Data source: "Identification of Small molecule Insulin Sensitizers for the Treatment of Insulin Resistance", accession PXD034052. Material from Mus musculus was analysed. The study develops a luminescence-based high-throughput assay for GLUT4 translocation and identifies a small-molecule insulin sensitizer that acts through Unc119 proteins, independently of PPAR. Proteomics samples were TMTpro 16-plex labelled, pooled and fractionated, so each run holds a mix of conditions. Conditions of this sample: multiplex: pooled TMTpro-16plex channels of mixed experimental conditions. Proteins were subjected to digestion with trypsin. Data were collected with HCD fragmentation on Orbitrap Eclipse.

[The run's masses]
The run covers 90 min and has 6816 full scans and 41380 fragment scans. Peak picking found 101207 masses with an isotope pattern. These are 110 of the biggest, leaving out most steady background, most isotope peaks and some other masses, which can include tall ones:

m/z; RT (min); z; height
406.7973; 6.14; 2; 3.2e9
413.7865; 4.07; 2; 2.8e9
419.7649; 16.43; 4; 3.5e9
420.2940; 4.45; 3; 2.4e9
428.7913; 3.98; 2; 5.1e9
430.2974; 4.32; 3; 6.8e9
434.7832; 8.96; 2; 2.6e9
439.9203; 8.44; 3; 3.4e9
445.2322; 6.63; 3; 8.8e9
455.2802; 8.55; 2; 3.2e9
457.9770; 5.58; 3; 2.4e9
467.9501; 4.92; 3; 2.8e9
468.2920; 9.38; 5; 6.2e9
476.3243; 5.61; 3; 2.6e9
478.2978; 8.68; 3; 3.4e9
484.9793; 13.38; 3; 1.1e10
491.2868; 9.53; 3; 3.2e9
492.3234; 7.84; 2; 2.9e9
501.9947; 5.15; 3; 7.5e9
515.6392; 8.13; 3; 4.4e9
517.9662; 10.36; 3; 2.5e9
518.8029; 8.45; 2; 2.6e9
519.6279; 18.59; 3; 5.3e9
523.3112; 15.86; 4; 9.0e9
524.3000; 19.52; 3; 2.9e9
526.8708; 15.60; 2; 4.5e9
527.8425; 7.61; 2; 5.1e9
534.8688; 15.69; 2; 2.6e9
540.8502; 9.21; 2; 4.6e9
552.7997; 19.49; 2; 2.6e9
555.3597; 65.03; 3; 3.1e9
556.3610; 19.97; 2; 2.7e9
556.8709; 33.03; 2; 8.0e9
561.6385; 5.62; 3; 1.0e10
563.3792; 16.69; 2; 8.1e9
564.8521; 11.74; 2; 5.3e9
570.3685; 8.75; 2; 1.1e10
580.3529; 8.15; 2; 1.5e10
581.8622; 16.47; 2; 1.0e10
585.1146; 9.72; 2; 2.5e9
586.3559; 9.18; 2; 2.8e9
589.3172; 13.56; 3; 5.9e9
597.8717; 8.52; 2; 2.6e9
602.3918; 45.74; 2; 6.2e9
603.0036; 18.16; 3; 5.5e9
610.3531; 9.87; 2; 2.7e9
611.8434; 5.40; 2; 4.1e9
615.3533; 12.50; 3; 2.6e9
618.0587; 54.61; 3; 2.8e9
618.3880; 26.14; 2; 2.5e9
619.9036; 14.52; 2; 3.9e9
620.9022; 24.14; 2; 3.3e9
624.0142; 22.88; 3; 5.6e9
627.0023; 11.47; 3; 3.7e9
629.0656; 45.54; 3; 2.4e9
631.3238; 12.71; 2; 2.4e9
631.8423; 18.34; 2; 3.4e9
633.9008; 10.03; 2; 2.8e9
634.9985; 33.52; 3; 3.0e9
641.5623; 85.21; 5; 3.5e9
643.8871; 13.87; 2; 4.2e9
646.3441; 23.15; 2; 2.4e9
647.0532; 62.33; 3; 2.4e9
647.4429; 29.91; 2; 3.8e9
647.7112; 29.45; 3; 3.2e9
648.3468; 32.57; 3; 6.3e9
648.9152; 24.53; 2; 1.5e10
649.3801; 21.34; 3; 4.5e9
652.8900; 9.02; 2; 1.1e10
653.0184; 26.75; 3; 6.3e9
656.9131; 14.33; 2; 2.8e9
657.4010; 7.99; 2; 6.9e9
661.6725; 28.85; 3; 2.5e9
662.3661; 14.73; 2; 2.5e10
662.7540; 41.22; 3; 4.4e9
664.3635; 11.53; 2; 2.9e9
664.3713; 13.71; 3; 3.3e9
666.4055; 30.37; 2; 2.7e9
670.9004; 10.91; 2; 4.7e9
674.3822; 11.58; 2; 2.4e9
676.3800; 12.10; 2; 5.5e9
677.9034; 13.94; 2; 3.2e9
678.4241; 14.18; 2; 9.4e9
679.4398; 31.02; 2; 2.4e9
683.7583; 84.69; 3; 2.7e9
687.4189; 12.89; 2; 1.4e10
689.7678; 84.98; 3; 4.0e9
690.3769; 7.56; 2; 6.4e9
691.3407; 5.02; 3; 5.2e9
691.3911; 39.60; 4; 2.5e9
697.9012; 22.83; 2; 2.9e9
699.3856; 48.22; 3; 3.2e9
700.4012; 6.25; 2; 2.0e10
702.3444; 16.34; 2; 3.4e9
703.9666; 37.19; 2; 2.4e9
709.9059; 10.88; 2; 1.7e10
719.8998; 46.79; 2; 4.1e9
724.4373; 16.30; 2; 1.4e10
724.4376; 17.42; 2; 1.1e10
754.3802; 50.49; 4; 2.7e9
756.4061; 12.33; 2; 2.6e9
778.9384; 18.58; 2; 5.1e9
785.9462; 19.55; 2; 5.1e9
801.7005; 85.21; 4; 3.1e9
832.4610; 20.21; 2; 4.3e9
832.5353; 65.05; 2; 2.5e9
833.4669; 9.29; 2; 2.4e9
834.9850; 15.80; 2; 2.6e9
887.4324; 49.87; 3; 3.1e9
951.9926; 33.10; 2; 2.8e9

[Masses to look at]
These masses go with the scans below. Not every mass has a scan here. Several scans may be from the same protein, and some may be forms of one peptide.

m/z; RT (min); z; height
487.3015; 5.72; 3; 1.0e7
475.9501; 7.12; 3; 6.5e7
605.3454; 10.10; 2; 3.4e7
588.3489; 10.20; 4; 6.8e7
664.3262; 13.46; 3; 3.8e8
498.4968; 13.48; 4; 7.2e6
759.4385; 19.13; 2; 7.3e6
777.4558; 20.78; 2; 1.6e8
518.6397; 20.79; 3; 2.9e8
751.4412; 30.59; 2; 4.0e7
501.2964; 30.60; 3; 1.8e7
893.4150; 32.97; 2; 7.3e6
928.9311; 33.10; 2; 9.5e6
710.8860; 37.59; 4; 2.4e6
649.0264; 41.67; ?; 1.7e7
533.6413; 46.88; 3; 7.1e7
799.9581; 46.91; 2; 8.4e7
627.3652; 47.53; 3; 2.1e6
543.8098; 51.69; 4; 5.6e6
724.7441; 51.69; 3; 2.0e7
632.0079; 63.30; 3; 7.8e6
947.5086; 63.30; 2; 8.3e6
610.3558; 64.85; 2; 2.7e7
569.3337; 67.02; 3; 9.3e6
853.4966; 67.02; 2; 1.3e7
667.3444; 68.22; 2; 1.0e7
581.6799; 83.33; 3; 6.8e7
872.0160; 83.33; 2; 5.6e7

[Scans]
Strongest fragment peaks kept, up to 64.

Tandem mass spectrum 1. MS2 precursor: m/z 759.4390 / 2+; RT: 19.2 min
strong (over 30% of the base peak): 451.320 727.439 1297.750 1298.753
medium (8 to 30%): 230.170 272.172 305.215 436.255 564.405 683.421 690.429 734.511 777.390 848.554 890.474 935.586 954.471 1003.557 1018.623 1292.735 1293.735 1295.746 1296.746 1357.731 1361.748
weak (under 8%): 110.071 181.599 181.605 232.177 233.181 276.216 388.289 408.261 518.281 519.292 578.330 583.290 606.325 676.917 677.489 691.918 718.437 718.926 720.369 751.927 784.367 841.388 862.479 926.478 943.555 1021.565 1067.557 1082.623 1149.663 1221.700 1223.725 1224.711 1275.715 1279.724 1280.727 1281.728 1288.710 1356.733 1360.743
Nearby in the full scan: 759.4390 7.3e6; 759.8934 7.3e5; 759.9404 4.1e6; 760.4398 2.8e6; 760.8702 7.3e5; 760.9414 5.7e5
Sequences that fit:
* (+304.21)-MM(+15.99)SNGILK(+304.21) [near certain]
Protein: Adenosylhomocysteinase (Ahcy, P50247)
Ions assigned:
305.215 → intact tag
408.261 → a1
436.255 → b1
451.320 → y1
519.292 → b2-CH4SO
564.405 → y2
583.290 → b2
606.325 → b3-CH4SO
677.489 → y3
720.369 → b4-CH4SO
727.439 → precursor-CH4SO^2
734.511 → y4
777.390 → b5-CH4SO
784.367 → b4
841.388 → b5
848.554 → y5
890.474 → b6-CH4SO
926.478 → a6
935.586 → y6
954.471 → b6
1003.557 → b7-CH4SO
1018.623 → y7-CH4SO
1067.557 → b7
1082.623 → y7

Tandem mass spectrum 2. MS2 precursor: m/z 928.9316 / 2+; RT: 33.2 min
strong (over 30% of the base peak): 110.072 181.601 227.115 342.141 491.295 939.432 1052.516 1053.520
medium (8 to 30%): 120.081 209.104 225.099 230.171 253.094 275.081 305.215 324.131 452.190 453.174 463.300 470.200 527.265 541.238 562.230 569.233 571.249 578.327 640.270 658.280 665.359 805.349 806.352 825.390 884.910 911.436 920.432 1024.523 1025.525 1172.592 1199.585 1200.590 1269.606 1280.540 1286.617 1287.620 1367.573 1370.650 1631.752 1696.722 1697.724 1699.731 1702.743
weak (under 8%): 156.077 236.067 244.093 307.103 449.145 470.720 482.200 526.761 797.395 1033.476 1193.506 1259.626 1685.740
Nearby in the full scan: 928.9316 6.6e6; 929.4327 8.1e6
Sequences that fit:
* (+304.21)-WSSC(+57.02)NIFSTQDHA [near certain]
Protein: Adenosylhomocysteinase (Ahcy, P50247)
Ions assigned:
110.072 → imm(H)
120.081 → imm(F)
209.104 → y2-H2O
225.099 → int DH-CO
227.115 → y2
244.093 → int QD
253.094 → int DH
275.081 → int C(+57.02)N
305.215 → intact tag
324.131 → y3-H2O
342.141 → y3
449.145 → int SSC(+57.02)N
452.190 → y4-H2O
453.174 → y4-NH3
463.300 → a1
470.200 → y4
482.200 → int TQDH
491.295 → b1
571.249 → y5
578.327 → b2
640.270 → y11^2
658.280 → y6
665.359 → b3
797.395 → a4
805.349 → y7
825.390 → b4
911.436 → a5
939.432 → b5
1024.523 → a6
1052.516 → b6
1053.520 → b6 13C
1199.585 → b7
1286.617 → b8
1287.620 → b8 13C
1370.650 → b9-NH3

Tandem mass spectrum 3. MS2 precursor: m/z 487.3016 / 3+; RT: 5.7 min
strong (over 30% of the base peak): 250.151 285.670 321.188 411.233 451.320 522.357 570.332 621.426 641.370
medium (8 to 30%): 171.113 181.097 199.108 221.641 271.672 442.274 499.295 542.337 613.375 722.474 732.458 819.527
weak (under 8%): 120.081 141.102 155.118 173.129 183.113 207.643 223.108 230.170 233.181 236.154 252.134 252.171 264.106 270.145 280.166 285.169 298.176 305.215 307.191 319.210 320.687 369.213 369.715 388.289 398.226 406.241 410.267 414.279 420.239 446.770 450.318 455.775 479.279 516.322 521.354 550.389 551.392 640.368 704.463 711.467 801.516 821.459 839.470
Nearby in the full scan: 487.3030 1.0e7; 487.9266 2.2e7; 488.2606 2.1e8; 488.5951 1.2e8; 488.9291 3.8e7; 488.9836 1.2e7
Sequences that fit:
* (+304.21)-HGAAPTVAK(+304.21) [near certain]
Protein: Aldehyde dehydrogenase family 16 member A1 (Aldh16a1, Q571I9)
Ions assigned:
171.113 → int VA
181.097 → int PT-H2O
199.108 → int PT
221.641 → b1^2
250.151 → b2^2
252.134 → int APT-H2O
270.145 → int APT
280.166 → int PTV-H2O
285.670 → b3^2
298.176 → int PTV
305.215 → intact tag
321.188 → b4^2
369.213 → int APTV
369.715 → b5^2
410.267 → y5^2
411.233 → b6-H2O^2
414.279 → a1
420.239 → b6^2
442.274 → b1
451.320 → y1
499.295 → b2
522.357 → y2
542.337 → a3
570.332 → b3
613.375 → a4
621.426 → y3
641.370 → b4
704.463 → y4-H2O
722.474 → y4
801.516 → y5-H2O
819.527 → y5
821.459 → b6-H2O
839.470 → b6

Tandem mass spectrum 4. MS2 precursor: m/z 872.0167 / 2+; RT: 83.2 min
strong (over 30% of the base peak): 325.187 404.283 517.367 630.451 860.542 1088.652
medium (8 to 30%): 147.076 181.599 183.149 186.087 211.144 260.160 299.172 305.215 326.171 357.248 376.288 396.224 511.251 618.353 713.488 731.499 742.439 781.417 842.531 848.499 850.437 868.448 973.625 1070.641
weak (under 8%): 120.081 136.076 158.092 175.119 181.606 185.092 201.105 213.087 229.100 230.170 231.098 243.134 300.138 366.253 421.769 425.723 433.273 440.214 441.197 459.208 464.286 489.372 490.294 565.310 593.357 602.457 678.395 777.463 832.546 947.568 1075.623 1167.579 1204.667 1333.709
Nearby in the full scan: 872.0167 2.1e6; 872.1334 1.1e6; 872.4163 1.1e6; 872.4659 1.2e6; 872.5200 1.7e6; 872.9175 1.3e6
Sequences that fit:
* (+304.21)-VIITEIDPINALQ [near certain]
Protein: Adenosylhomocysteinase (Ahcy, P50247)
Ions assigned:
147.076 → y1
158.092 → int NA-CO
183.149 → int PI-CO
185.092 → int DP-CO
186.087 → int NA
211.144 → int PI
213.087 → int DP
231.098 → int TE
243.134 → y2-NH3
260.160 → y2
299.172 → int INA
305.215 → intact tag
325.187 → int PIN
326.171 → int IDP
376.288 → a1
396.224 → int PINA
404.283 → b1
440.214 → int DPIN
459.208 → int TEID
489.372 → a2
517.367 → b2
602.457 → a3
630.451 → b3
713.488 → b4-H2O
731.499 → b4
832.546 → a5
842.531 → b5-H2O
860.542 → b5
973.625 → b6
1070.641 → b7-H2O
1088.652 → b7

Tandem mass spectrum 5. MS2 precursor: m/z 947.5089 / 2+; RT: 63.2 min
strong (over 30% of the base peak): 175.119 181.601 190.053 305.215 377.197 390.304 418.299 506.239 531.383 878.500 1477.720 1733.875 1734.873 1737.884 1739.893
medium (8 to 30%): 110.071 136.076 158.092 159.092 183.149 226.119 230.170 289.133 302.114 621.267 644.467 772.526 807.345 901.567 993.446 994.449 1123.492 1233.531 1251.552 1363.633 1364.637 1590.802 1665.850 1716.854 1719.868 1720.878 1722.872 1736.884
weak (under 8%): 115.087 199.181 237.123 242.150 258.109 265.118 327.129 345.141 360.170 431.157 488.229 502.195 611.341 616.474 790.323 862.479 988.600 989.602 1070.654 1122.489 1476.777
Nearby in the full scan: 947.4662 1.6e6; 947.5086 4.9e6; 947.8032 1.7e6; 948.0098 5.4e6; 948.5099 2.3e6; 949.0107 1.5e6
Sequences that fit:
* (+304.21)-LLIQESVWDEAMR [near certain]
Protein: Aldehyde dehydrogenase family 16 member A1 (Aldh16a1, Q571I9)
Ions assigned:
158.092 → y1-NH3
159.092 → imm(W)
175.119 → y1
242.150 → int IQ
258.109 → int QE
289.133 → y2-NH3
302.114 → int WD
305.215 → intact tag
327.129 → int QES-H2O
345.141 → int QES
360.170 → y3-NH3
377.197 → y3
390.304 → a1
418.299 → b1
431.157 → int WDE
488.229 → y4-H2O
502.195 → int WDEA
506.239 → y4
531.383 → b2
616.474 → a3
621.267 → y5
644.467 → b3
772.526 → b4
790.323 → y6-NH3
807.345 → y6
901.567 → b5
988.600 → b6
989.602 → b6 13C
993.446 → y8
1122.489 → y9
1233.531 → y10-NH3
1363.633 → y11

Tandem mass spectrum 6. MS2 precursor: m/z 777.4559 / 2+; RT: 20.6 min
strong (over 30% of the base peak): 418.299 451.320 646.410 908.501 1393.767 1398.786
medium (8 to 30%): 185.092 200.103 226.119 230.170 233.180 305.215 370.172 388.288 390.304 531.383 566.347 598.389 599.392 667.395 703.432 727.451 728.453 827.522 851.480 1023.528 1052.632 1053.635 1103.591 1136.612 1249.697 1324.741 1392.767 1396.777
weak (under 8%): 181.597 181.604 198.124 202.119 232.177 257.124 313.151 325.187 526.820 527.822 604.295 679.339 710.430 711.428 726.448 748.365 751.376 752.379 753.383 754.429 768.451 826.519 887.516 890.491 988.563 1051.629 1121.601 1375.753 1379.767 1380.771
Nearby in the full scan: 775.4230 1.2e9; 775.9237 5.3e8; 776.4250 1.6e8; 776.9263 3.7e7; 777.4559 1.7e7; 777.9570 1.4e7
Sequences that fit:
* (+304.21)-LLDGPSTDK(+304.21) [near certain]
Protein: Transcription elongation factor A protein 1 (Tcea1, P10711)
Ions assigned:
185.092 → int PS
305.215 → intact tag
390.304 → a1
418.299 → b1
451.320 → y1
531.383 → b2
566.347 → y2
646.410 → b3
667.395 → y3
703.432 → b4
754.429 → y4
768.451 → precursor-H2O^2
851.480 → y5
887.516 → b6
890.491 → y6-H2O
908.501 → y6
988.563 → b7
1023.528 → y7
1103.591 → b8
1136.612 → y8

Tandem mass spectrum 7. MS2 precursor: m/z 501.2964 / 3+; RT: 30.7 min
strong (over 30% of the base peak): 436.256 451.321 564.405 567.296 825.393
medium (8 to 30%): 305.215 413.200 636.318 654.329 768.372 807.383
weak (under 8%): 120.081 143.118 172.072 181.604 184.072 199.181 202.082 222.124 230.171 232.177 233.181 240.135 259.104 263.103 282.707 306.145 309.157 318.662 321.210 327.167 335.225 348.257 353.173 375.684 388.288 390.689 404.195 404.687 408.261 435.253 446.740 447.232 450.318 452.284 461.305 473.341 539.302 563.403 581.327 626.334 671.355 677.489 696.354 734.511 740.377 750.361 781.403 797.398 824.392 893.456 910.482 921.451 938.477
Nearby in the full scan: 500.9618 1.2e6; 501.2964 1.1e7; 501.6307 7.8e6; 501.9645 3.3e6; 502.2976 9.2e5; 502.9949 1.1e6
Against scan 1, the neutral mass is about 16.00 Da lighter. Recurring here: that scan's b1, y1, y2, y3 and y4. Shifted by that mass: that scan's b2 to 567.296, b4 to 768.372, b5 to 825.393, b6 to 938.477.
Sequences that fit:
* (+304.21)-MMSNGILK(+304.21) [near certain]
Protein: Adenosylhomocysteinase (Ahcy, P50247)
Ions assigned:
172.072 → int NG
184.072 → int SN-H2O
202.082 → int SN
259.104 → int SNG
282.707 → y2^2
305.215 → intact tag
408.261 → a1
436.256 → b1
451.321 → y1
539.302 → a2
564.405 → y2
567.296 → b2
626.334 → a3
636.318 → b3-H2O
654.329 → b3
677.489 → y3
734.511 → y4
740.377 → a4
750.361 → b4-H2O
768.372 → b4
797.398 → a5
807.383 → b5-H2O
825.393 → b5
910.482 → a6
921.451 → b6-NH3
938.477 → b6

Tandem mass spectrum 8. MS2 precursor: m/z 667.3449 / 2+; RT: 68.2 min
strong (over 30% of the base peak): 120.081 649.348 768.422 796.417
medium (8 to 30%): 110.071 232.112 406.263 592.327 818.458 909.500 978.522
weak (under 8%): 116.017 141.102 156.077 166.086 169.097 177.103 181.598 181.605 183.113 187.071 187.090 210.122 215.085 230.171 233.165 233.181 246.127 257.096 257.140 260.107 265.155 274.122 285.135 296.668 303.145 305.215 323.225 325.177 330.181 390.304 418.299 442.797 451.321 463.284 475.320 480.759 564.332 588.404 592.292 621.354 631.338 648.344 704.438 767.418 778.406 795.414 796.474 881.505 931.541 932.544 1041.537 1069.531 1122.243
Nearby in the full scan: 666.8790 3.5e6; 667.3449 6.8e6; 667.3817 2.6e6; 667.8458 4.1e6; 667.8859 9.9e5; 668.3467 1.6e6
Sequences that fit:
* (+304.21)-TGEGFLC(+57.02)VF [near certain]
Protein: GTPase KRas (Kras, P32883) (or a close relative)
Ions assigned:
120.081 → imm(F)
166.086 → y1
187.071 → int GE
232.112 → int C(+57.02)V-CO
246.127 → int LC(+57.02)-CO
260.107 → int C(+57.02)V
265.155 → y2
274.122 → int LC(+57.02)
305.215 → intact tag
406.263 → b1
463.284 → b2
564.332 → a3
592.327 → b3
621.354 → a4
631.338 → b4-H2O
649.348 → b4
768.422 → a5
778.406 → b5-H2O
796.417 → b5
881.505 → a6
909.500 → b6
1041.537 → a7
1069.531 → b7

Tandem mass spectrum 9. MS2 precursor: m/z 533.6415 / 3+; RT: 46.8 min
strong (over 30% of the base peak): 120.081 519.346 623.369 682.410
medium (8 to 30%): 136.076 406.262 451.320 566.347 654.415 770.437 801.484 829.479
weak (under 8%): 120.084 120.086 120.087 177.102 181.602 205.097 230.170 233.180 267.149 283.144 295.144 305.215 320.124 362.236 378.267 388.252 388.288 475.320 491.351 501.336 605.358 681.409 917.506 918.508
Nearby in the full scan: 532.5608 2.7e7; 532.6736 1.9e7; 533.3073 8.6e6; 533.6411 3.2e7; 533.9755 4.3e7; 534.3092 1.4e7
Sequences that fit:
* (+304.21)-TIYFFGDK(+304.21) [near certain]
Protein: Phosphomannomutase 2 (Pmm2, Q9Z2M7)
Ions assigned:
120.081 → imm(F)
136.076 → imm(Y)
177.102 → int FG-CO
205.097 → int FG
267.149 → int FF-CO
295.144 → int FF
305.215 → intact tag
320.124 → int FGD
378.267 → a1
406.262 → b1
451.320 → y1
491.351 → a2
501.336 → b2-H2O
519.346 → b2
566.347 → y2
605.358 → y3-H2O
623.369 → y3
654.415 → a3
682.410 → b3
770.437 → y4
801.484 → a4
829.479 → b4
917.506 → y5
918.508 → y5 13C

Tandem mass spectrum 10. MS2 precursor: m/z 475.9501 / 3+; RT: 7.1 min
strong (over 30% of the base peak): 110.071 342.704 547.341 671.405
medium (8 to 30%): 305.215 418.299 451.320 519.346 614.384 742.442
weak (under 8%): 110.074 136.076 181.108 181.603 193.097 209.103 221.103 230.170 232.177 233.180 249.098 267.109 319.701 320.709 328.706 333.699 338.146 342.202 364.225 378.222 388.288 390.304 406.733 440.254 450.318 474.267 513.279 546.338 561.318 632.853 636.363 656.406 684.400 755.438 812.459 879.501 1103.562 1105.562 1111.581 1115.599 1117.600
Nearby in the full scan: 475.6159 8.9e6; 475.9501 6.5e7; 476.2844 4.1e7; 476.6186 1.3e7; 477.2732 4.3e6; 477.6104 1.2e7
Sequences that fit:
* (+304.21)-LEHAGYK(+304.21) [near certain]
Protein: Phosphomannomutase 2 (Pmm2, Q9Z2M7)
Ions assigned:
110.071 → imm(H)
136.076 → imm(Y)
181.108 → int HA-CO
209.103 → int HA
249.098 → int EH-H2O
267.109 → int EH
305.215 → intact tag
333.699 → b3-H2O^2
338.146 → int EHA
342.704 → b3^2
378.222 → b4^2
390.304 → a1
406.733 → b5^2
418.299 → b1
440.254 → y5^2
451.320 → y1
519.346 → a2
547.341 → b2
614.384 → y2
656.406 → a3
671.405 → y3
684.400 → b3
742.442 → y4
755.438 → b4
812.459 → b5
879.501 → y5

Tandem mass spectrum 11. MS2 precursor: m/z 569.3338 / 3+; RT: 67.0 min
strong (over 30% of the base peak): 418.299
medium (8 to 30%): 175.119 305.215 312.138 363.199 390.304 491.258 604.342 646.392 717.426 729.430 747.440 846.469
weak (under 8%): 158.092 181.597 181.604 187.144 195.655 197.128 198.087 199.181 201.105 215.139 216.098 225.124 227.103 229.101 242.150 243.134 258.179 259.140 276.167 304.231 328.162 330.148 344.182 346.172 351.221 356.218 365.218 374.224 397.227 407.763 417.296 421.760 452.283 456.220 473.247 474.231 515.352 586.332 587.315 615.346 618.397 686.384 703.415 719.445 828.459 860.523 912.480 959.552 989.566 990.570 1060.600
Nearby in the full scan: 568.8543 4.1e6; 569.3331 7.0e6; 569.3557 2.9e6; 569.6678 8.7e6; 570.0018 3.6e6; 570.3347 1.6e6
Sequences that fit:
* (+304.21)-IPMTLELLQSTR [near certain]
Protein: Transcription elongation factor A protein 1 (Tcea1, P10711)
Ions assigned:
158.092 → y1-NH3
175.119 → y1
187.144 → int TL-CO
197.128 → int TL-H2O
198.087 → int QS-H2O
201.105 → int PM-CO
215.139 → int TL
216.098 → int QS
225.124 → int LE-H2O
229.101 → int PM
242.150 → int LQ
243.134 → int LE
259.140 → y2-NH3
276.167 → y2
305.215 → intact tag
312.138 → int PMT-H2O
330.148 → int PMT
344.182 → int TLE
346.172 → y3-NH3
356.218 → int LEL
363.199 → y3
390.304 → a1
418.299 → b1
473.247 → y4-H2O
474.231 → y4-NH3
491.258 → y4
515.352 → b2
586.332 → y5-H2O
587.315 → y5-NH3
604.342 → y5
618.397 → a3
646.392 → b3
717.426 → y6
719.445 → a4
729.430 → b4-H2O
747.440 → b4
828.459 → y7-H2O
846.469 → y7
860.523 → b5
959.552 → y8
989.566 → b6
990.570 → b6 13C
1060.600 → y9

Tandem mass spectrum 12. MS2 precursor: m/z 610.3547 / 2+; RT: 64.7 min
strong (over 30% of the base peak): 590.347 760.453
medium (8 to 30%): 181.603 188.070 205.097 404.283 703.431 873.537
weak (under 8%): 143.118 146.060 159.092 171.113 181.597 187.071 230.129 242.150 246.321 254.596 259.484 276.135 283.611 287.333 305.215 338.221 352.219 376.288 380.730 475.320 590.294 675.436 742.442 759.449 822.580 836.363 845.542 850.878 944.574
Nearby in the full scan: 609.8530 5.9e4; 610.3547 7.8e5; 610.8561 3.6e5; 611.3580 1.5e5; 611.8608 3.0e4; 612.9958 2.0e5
Sequences that fit:
* (+304.21)-VADIGLAAW [near certain]
Protein: Adenosylhomocysteinase (Ahcy, P50247)
Ions assigned:
143.118 → int IG-CO
159.092 → imm(W)
171.113 → int IG
187.071 → int AD
205.097 → y1
242.150 → int GLA
276.135 → y2
305.215 → intact tag
376.288 → a1
404.283 → b1
475.320 → b2
590.347 → b3
675.436 → a4
703.431 → b4
742.442 → b5-H2O
760.453 → b5
845.542 → a6
873.537 → b6
944.574 → b7

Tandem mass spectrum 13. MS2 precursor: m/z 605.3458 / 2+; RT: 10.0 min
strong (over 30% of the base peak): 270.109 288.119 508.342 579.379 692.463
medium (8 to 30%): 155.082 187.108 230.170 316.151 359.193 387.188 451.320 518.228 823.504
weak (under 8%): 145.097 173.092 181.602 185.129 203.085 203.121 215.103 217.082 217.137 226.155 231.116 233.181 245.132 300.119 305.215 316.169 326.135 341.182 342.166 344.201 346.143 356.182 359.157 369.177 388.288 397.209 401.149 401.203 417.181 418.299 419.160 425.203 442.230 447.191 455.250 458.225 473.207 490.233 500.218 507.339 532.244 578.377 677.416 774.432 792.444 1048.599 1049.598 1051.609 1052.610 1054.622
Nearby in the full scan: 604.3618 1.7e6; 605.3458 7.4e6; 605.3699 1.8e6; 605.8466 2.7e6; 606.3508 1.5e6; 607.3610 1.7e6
Sequences that fit:
* ATDVMIAGK(+304.21) [near certain]
Protein: Adenosylhomocysteinase (Ahcy, P50247)
Ions assigned:
145.097 → a2
155.082 → b2-H2O
173.092 → b2
185.129 → int IA
187.108 → int DV-CO
203.121 → int VM-CO
215.103 → int DV
217.082 → int TD
217.137 → int MI-CO
231.116 → int VM
245.132 → int MI
270.109 → b3-H2O
288.119 → b3
305.215 → intact tag
316.151 → int TDV
316.169 → int MIA
344.201 → int VMI
346.143 → int DVM
359.193 → a4
369.177 → b4-H2O
387.188 → b4
447.191 → int TDVM
451.320 → y1
490.233 → a5
500.218 → b5-H2O
508.342 → y2
518.228 → b5
579.379 → y3
692.463 → y4
823.504 → y5

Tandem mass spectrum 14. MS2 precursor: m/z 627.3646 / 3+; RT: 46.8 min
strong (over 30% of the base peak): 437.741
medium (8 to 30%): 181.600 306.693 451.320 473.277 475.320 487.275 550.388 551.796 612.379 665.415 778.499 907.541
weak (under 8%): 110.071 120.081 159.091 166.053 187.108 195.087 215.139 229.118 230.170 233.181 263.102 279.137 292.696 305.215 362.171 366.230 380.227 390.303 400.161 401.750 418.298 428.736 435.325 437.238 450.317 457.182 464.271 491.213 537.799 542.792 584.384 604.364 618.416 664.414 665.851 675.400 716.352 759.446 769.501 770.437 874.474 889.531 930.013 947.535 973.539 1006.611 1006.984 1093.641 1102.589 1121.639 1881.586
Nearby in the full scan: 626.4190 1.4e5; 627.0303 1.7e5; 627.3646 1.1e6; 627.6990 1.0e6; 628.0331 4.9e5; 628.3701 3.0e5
Sequences that fit:
* (+304.21)-IGHFDVEIDVK(+304.21) [near certain]
Protein: Adenosylhomocysteinase (Ahcy, P50247)
Ions assigned:
110.071 → imm(H)
120.081 → imm(F)
195.087 → int GH
229.118 → int VE
263.102 → int FD
305.215 → intact tag
306.693 → b3^2
362.171 → int FDV
380.227 → b4^2
390.303 → a1
400.161 → int HFD
418.298 → b1
428.736 → b5-H2O^2
437.741 → b5^2
451.320 → y1
457.182 → int GHFD
475.320 → b2
487.275 → b6^2
491.213 → int FDVE
542.792 → b7-H2O^2
550.388 → y2
551.796 → b7^2
584.384 → a3
612.379 → b3
665.415 → y3
665.851 → b9^2
759.446 → b4
778.499 → y4
874.474 → b5
889.531 → y5-H2O
907.541 → y5
973.539 → b6
1006.611 → y6
1102.589 → b7
1121.639 → y7

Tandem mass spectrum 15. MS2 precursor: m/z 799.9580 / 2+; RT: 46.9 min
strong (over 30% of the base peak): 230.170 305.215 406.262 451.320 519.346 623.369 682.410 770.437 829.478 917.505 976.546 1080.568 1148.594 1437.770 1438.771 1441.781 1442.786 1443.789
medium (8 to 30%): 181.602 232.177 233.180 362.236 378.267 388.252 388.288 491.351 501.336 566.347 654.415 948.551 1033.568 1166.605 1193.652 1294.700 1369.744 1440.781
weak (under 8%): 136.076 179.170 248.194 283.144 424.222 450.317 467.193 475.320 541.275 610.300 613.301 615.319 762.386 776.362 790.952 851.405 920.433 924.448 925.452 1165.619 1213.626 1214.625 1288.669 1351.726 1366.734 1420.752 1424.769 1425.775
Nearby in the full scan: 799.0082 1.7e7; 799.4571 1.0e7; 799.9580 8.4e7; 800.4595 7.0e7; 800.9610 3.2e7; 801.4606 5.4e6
Same neutral mass as scan 9, at another charge and at about the same time. Recurring here: that scan's b2, b3, b4, y1, y2, y3, y4 and y5.
Sequences that fit:
* (+304.21)-TIYFFGDK(+304.21) [near certain]
Protein: Phosphomannomutase 2 (Pmm2, Q9Z2M7)
Ions assigned:
136.076 → imm(Y)
305.215 → intact tag
378.267 → a1
406.262 → b1
424.222 → int IYF
451.320 → y1
467.193 → int FFGD
491.351 → a2
501.336 → b2-H2O
519.346 → b2
566.347 → y2
623.369 → y3
654.415 → a3
682.410 → b3
770.437 → y4
790.952 → precursor-H2O^2
829.478 → b4
917.505 → y5
948.551 → a5
976.546 → b5
1033.568 → b6
1080.568 → y6
1148.594 → b7
1193.652 → y7

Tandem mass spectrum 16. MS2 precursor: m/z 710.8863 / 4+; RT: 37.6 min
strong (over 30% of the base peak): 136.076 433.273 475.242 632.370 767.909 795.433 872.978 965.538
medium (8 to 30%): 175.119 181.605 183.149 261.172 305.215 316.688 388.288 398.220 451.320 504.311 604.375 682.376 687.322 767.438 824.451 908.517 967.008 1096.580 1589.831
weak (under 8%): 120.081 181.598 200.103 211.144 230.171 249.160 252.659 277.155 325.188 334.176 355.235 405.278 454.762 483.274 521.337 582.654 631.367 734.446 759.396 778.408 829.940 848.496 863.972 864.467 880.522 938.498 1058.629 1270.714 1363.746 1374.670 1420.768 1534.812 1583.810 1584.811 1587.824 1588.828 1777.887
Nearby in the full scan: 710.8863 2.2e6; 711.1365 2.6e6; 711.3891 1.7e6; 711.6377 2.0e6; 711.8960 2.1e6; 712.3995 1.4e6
Sequences that fit:
* (+304.21)-QAQYLGMPINGPFK(+304.21)PDHYR [near certain]
Protein: Adenosylhomocysteinase (Ahcy, P50247)
Ions assigned:
120.081 → imm(F)
136.076 → imm(Y)
175.119 → y1
183.149 → int PI-CO
200.103 → int AQ
211.144 → int PI
249.160 → int YL-CO
277.155 → int YL
305.215 → intact tag
325.188 → int PIN
334.176 → int YLG
405.278 → a1
433.273 → b1
475.242 → y3
504.311 → b2
604.375 → a3
632.370 → b3
682.376 → y8^2
687.322 → y5
759.396 → y10-NH3^2
767.438 → a4
767.909 → y10^2
778.408 → b4-NH3
795.433 → b4
824.451 → y11^2
863.972 → y12-H2O^2
864.467 → y12-NH3^2
872.978 → y12^2
880.522 → a5
908.517 → b5
938.498 → y13^2
965.538 → b6
967.008 → y14^2
1096.580 → b7
1363.746 → y8
1420.768 → b10
1534.812 → y10

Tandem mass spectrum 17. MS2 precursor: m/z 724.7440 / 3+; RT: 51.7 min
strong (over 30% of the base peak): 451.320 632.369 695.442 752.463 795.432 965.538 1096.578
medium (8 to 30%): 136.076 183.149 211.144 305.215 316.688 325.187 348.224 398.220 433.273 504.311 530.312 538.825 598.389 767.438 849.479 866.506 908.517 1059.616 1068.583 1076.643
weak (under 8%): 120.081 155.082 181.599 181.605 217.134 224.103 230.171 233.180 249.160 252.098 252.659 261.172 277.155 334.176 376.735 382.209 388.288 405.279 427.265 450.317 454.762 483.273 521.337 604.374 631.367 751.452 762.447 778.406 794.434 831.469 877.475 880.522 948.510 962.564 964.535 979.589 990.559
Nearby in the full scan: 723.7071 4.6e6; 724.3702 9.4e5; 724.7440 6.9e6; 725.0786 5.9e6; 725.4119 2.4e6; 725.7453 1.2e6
Compared with scan 16, the neutral mass is about 668.31 Da lighter. Shared peaks include that scan's b1, b2, b3, b4, b5, b6 and b7. Shifted by that mass, divided by the ion's charge: that scan's y8 to 695.442 (y3 here), y8^2 to 348.224 (y3^2 here), y10 to 866.506 (y5 here), y12^2 to 538.825 (y7^2 here).
Sequences that fit:
* (+304.21)-QAQYLGMPINGPFK(+304.21) [near certain]
Protein: Adenosylhomocysteinase (Ahcy, P50247)
Ions assigned:
120.081 → imm(F)
136.076 → imm(Y)
155.082 → int GP
183.149 → int PI-CO
211.144 → int PI
249.160 → int YL-CO
277.155 → int YL
305.215 → intact tag
325.187 → int PIN
334.176 → int YLG
348.224 → y3^2
376.735 → y4^2
382.209 → int PING
405.279 → a1
433.273 → b1
451.320 → y1
504.311 → b2
530.312 → y7-NH3^2
538.825 → y7^2
598.389 → y2
604.374 → a3
632.369 → b3
695.442 → y3
752.463 → y4
767.438 → a4
778.406 → b4-NH3
795.432 → b4
849.479 → y5-NH3
866.506 → y5
880.522 → a5
908.517 → b5
948.510 → b6-NH3
962.564 → y6-NH3
965.538 → b6
979.589 → y6
1059.616 → y7-NH3
1068.583 → a7
1076.643 → y7
1096.578 → b7

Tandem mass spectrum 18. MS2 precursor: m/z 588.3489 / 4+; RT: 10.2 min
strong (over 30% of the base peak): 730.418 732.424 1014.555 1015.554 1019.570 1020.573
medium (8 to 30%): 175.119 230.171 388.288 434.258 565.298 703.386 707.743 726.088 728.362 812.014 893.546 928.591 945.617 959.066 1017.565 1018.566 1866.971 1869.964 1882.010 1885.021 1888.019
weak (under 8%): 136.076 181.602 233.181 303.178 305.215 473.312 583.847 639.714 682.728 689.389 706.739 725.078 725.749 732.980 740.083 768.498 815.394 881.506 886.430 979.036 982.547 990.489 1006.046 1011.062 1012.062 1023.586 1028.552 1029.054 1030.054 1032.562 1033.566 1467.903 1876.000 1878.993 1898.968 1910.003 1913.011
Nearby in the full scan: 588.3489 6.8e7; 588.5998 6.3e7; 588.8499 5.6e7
Sequences that fit:
* (+304.21)-EMYSASK(+304.21)PLK(+304.21)GAR [near certain]
Protein: Adenosylhomocysteinase (Ahcy, P50247)
Ions assigned:
136.076 → imm(Y)
175.119 → y1
303.178 → y3
305.215 → intact tag
434.258 → b1
473.312 → y6^2
565.298 → b2
583.847 → precursor-H2O^4
639.714 → y12^3
703.386 → b7^2
726.088 → b12^3
728.362 → b3
732.980 → y8^2
768.498 → y9^2
812.014 → y10^2
815.394 → b4
886.430 → b5
893.546 → y11^2
928.591 → y6-NH3
945.617 → y6
959.066 → y12^2

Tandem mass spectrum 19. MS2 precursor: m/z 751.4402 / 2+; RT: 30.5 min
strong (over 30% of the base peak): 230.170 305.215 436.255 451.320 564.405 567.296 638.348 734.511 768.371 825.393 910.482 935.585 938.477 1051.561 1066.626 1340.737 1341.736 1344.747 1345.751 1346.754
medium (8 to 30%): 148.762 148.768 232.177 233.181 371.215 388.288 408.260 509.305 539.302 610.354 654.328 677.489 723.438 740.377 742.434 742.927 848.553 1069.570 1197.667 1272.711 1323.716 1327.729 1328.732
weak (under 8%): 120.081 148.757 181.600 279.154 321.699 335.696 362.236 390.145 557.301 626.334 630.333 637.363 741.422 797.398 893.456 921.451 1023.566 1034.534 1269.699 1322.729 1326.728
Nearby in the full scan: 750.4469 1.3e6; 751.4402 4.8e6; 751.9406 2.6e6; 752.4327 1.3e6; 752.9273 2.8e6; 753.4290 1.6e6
The same neutral mass as scan 7, at another charge and at about the same time. The peaks in common include scan 7's b3, b4, b5, b6, y1, y2, y3 and y4.
Sequences that fit:
* (+304.21)-MMSNGILK(+304.21) [near certain]
Protein: Adenosylhomocysteinase (Ahcy, P50247)
Ions assigned:
305.215 → intact tag
390.145 → int MSNG
408.260 → a1
436.255 → b1
451.320 → y1
539.302 → a2
564.405 → y2
567.296 → b2
626.334 → a3
654.328 → b3
677.489 → y3
734.511 → y4
740.377 → a4
742.434 → precursor-H2O^2
742.927 → precursor-NH3^2
768.371 → b4
797.398 → a5
825.393 → b5
848.553 → y5
910.482 → a6
921.451 → b6-NH3
935.585 → y6
938.477 → b6
1023.566 → a7
1034.534 → b7-NH3
1051.561 → b7
1066.626 → y7

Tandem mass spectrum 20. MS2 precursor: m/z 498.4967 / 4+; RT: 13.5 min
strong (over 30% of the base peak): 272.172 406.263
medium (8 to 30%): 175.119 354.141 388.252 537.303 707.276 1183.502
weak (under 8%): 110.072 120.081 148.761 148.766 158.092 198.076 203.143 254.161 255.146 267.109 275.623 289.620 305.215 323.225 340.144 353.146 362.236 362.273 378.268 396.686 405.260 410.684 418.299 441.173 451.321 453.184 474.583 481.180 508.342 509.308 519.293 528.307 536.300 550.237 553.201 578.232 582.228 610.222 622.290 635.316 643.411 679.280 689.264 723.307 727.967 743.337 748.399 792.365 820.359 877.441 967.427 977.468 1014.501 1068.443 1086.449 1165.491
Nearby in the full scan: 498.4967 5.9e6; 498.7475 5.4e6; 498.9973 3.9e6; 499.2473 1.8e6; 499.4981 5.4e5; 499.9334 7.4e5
Sequences that fit:
* (+304.21)-TMPGGNDHEIFTDPR [near certain]
Protein: Phosphomannomutase 2 (Pmm2, Q9Z2M7)
Ions assigned:
110.072 → imm(H)
120.081 → imm(F)
158.092 → y1-NH3
175.119 → y1
254.161 → y2-H2O
255.146 → y2-NH3
267.109 → int HE
272.172 → y2
305.215 → intact tag
378.268 → a1
406.263 → b1
441.173 → int PGGND
509.308 → a2
519.293 → b2-H2O
537.303 → b2
578.232 → int PGGNDH
622.290 → b9^2
635.316 → y5
748.399 → b5
877.441 → y7
977.468 → b7
1014.501 → y8

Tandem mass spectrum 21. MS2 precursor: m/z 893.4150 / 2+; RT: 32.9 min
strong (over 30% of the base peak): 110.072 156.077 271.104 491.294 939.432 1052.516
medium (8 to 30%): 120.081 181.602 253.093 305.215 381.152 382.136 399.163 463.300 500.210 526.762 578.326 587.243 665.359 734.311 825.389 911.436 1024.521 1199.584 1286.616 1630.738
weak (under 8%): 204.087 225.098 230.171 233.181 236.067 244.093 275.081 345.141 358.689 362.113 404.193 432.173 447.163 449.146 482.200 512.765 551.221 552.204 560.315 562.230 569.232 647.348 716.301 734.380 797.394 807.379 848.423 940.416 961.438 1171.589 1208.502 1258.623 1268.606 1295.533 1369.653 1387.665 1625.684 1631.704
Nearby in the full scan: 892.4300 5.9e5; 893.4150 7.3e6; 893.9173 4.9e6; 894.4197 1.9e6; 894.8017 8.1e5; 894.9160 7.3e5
Compared with scan 2, the neutral mass is about 71.03 Da lighter. The peaks in common include scan 2's b1, b2, b3, b4, b5, b6, b7 and b8. Shifted by that mass: that scan's y2 to 156.077 (y1 here), y3 to 271.104 (y2 here), y4 to 399.163 (y3 here), y5 to 500.210 (y4 here), y6 to 587.243 (y5 here).
Sequences that fit:
* (+304.21)-WSSC(+57.02)NIFSTQDH [near certain]
Protein: Adenosylhomocysteinase (Ahcy, P50247)
Ions assigned:
110.072 → imm(H)
120.081 → imm(F)
156.077 → y1
244.093 → int QD
253.093 → y2-H2O
271.104 → y2
275.081 → int C(+57.02)N
305.215 → intact tag
345.141 → int TQD
362.113 → int SC(+57.02)N
381.152 → y3-H2O
382.136 → y3-NH3
399.163 → y3
432.173 → int STQD
449.146 → int SSC(+57.02)N
463.300 → a1
482.200 → y4-H2O
491.294 → b1
500.210 → y4
560.315 → b2-H2O
569.232 → y5-H2O
578.326 → b2
587.243 → y5
647.348 → b3-H2O
665.359 → b3
716.301 → y6-H2O
734.311 → y6
797.394 → a4
807.379 → b4-H2O
825.389 → b4
911.436 → a5
939.432 → b5
961.438 → y8
1024.521 → a6
1052.516 → b6
1171.589 → a7
1199.584 → b7
1208.502 → y10
1258.623 → a8
1268.606 → b8-H2O
1286.616 → b8
1295.533 → y11
1369.653 → b9-H2O
1387.665 → b9
1630.738 → b11

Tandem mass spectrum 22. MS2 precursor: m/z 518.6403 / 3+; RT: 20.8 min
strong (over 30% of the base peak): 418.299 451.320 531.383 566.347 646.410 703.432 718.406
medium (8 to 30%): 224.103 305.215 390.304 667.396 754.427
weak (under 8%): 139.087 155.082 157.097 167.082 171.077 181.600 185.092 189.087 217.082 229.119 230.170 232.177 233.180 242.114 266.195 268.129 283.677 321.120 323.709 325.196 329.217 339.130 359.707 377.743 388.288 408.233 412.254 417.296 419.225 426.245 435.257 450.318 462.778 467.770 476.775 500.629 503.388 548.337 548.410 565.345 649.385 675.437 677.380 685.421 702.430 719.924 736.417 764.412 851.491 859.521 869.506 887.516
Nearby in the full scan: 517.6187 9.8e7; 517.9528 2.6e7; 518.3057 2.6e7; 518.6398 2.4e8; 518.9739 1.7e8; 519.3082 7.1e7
Same neutral mass as scan 6, in a different charge state and at about the same time. Shared peaks include scan 6's b2, b3, b4, b6, y1, y2, y3 and y4.
Sequences that fit:
* (+304.21)-LLDGPSTDK(+304.21) [near certain]
Protein: Transcription elongation factor A protein 1 (Tcea1, P10711)
Ions assigned:
155.082 → int GP
157.097 → int PS-CO
167.082 → int PS-H2O
171.077 → int ST-H2O
185.092 → int PS
189.087 → int ST
217.082 → int TD
224.103 → int GPS-H2O
229.119 → int LD
242.114 → int GPS
283.677 → y2^2
305.215 → intact tag
325.196 → y3-H2O^2
390.304 → a1
418.299 → b1
426.245 → y5^2
451.320 → y1
503.388 → a2
531.383 → b2
548.337 → y2-H2O
566.347 → y2
646.410 → b3
649.385 → y3-H2O
667.396 → y3
675.437 → a4
685.421 → b4-H2O
703.432 → b4
736.417 → y4-H2O
754.427 → y4
859.521 → a6
869.506 → b6-H2O
887.516 → b6

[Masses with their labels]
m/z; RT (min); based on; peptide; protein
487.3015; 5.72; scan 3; (+304.21)-HGAAPTVAK(+304.21); Aldh16a1
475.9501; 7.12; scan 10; (+304.21)-LEHAGYK(+304.21); Pmm2
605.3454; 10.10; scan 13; ATDVMIAGK(+304.21); Ahcy
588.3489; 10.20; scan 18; (+304.21)-EMYSASK(+304.21)PLK(+304.21)GAR; Ahcy
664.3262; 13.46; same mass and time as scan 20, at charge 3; (+304.21)-TMPGGNDHEIFTDPR; Pmm2
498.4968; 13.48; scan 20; (+304.21)-TMPGGNDHEIFTDPR; Pmm2
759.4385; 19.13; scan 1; (+304.21)-MM(+15.99)SNGILK(+304.21); Ahcy
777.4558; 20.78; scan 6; (+304.21)-LLDGPSTDK(+304.21); Tcea1
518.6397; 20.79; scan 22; (+304.21)-LLDGPSTDK(+304.21); Tcea1
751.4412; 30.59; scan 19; (+304.21)-MMSNGILK(+304.21); Ahcy
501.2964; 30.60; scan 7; (+304.21)-MMSNGILK(+304.21); Ahcy
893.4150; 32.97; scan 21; (+304.21)-WSSC(+57.02)NIFSTQDH; Ahcy
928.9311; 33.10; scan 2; (+304.21)-WSSC(+57.02)NIFSTQDHA; Ahcy
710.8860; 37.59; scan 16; (+304.21)-QAQYLGMPINGPFK(+304.21)PDHYR; Ahcy
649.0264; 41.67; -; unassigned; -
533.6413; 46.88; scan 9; (+304.21)-TIYFFGDK(+304.21); Pmm2
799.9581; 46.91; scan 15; (+304.21)-TIYFFGDK(+304.21); Pmm2
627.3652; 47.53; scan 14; (+304.21)-IGHFDVEIDVK(+304.21); Ahcy
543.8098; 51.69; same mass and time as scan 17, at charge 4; (+304.21)-QAQYLGMPINGPFK(+304.21); Ahcy
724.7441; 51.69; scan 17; (+304.21)-QAQYLGMPINGPFK(+304.21); Ahcy
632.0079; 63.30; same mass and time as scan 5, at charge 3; (+304.21)-LLIQESVWDEAMR; Aldh16a1
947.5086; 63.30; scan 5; (+304.21)-LLIQESVWDEAMR; Aldh16a1
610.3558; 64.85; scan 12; (+304.21)-VADIGLAAW; Ahcy
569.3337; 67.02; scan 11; (+304.21)-IPMTLELLQSTR; Tcea1
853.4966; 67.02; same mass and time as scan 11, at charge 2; (+304.21)-IPMTLELLQSTR; Tcea1
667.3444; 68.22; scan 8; (+304.21)-TGEGFLC(+57.02)VF; Kras (or a close relative)
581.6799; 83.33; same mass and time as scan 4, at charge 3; (+304.21)-VIITEIDPINALQ; Ahcy
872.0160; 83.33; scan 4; (+304.21)-VIITEIDPINALQ; Ahcy

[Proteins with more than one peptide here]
- Scans 1, 2, 4, 7, 12, 13, 14, 16, 17, 18, 19 and 21: 10 peptides of Adenosylhomocysteinase (Ahcy, P50247). These scans cover residues 9-17, 37-49, 76-88, 167-174, 206-214, 239-251, 299-309 and 413-431 of its 432 residues.
- Scans 3 and 5: 2 peptides of Aldehyde dehydrogenase family 16 member A1 (Aldh16a1, Q571I9). These scans cover residues 309-321 and 613-621 of its 802 residues.
- Scans 6, 11 and 22: 2 peptides of Transcription elongation factor A protein 1 (Tcea1, P10711). These scans cover residues 34-45 and 76-84 of its 301 residues.
- Scans 9, 10, 15 and 20: 3 peptides of Phosphomannomutase 2 (Pmm2, Q9Z2M7). These scans cover residues 192-221 of its 242 residues.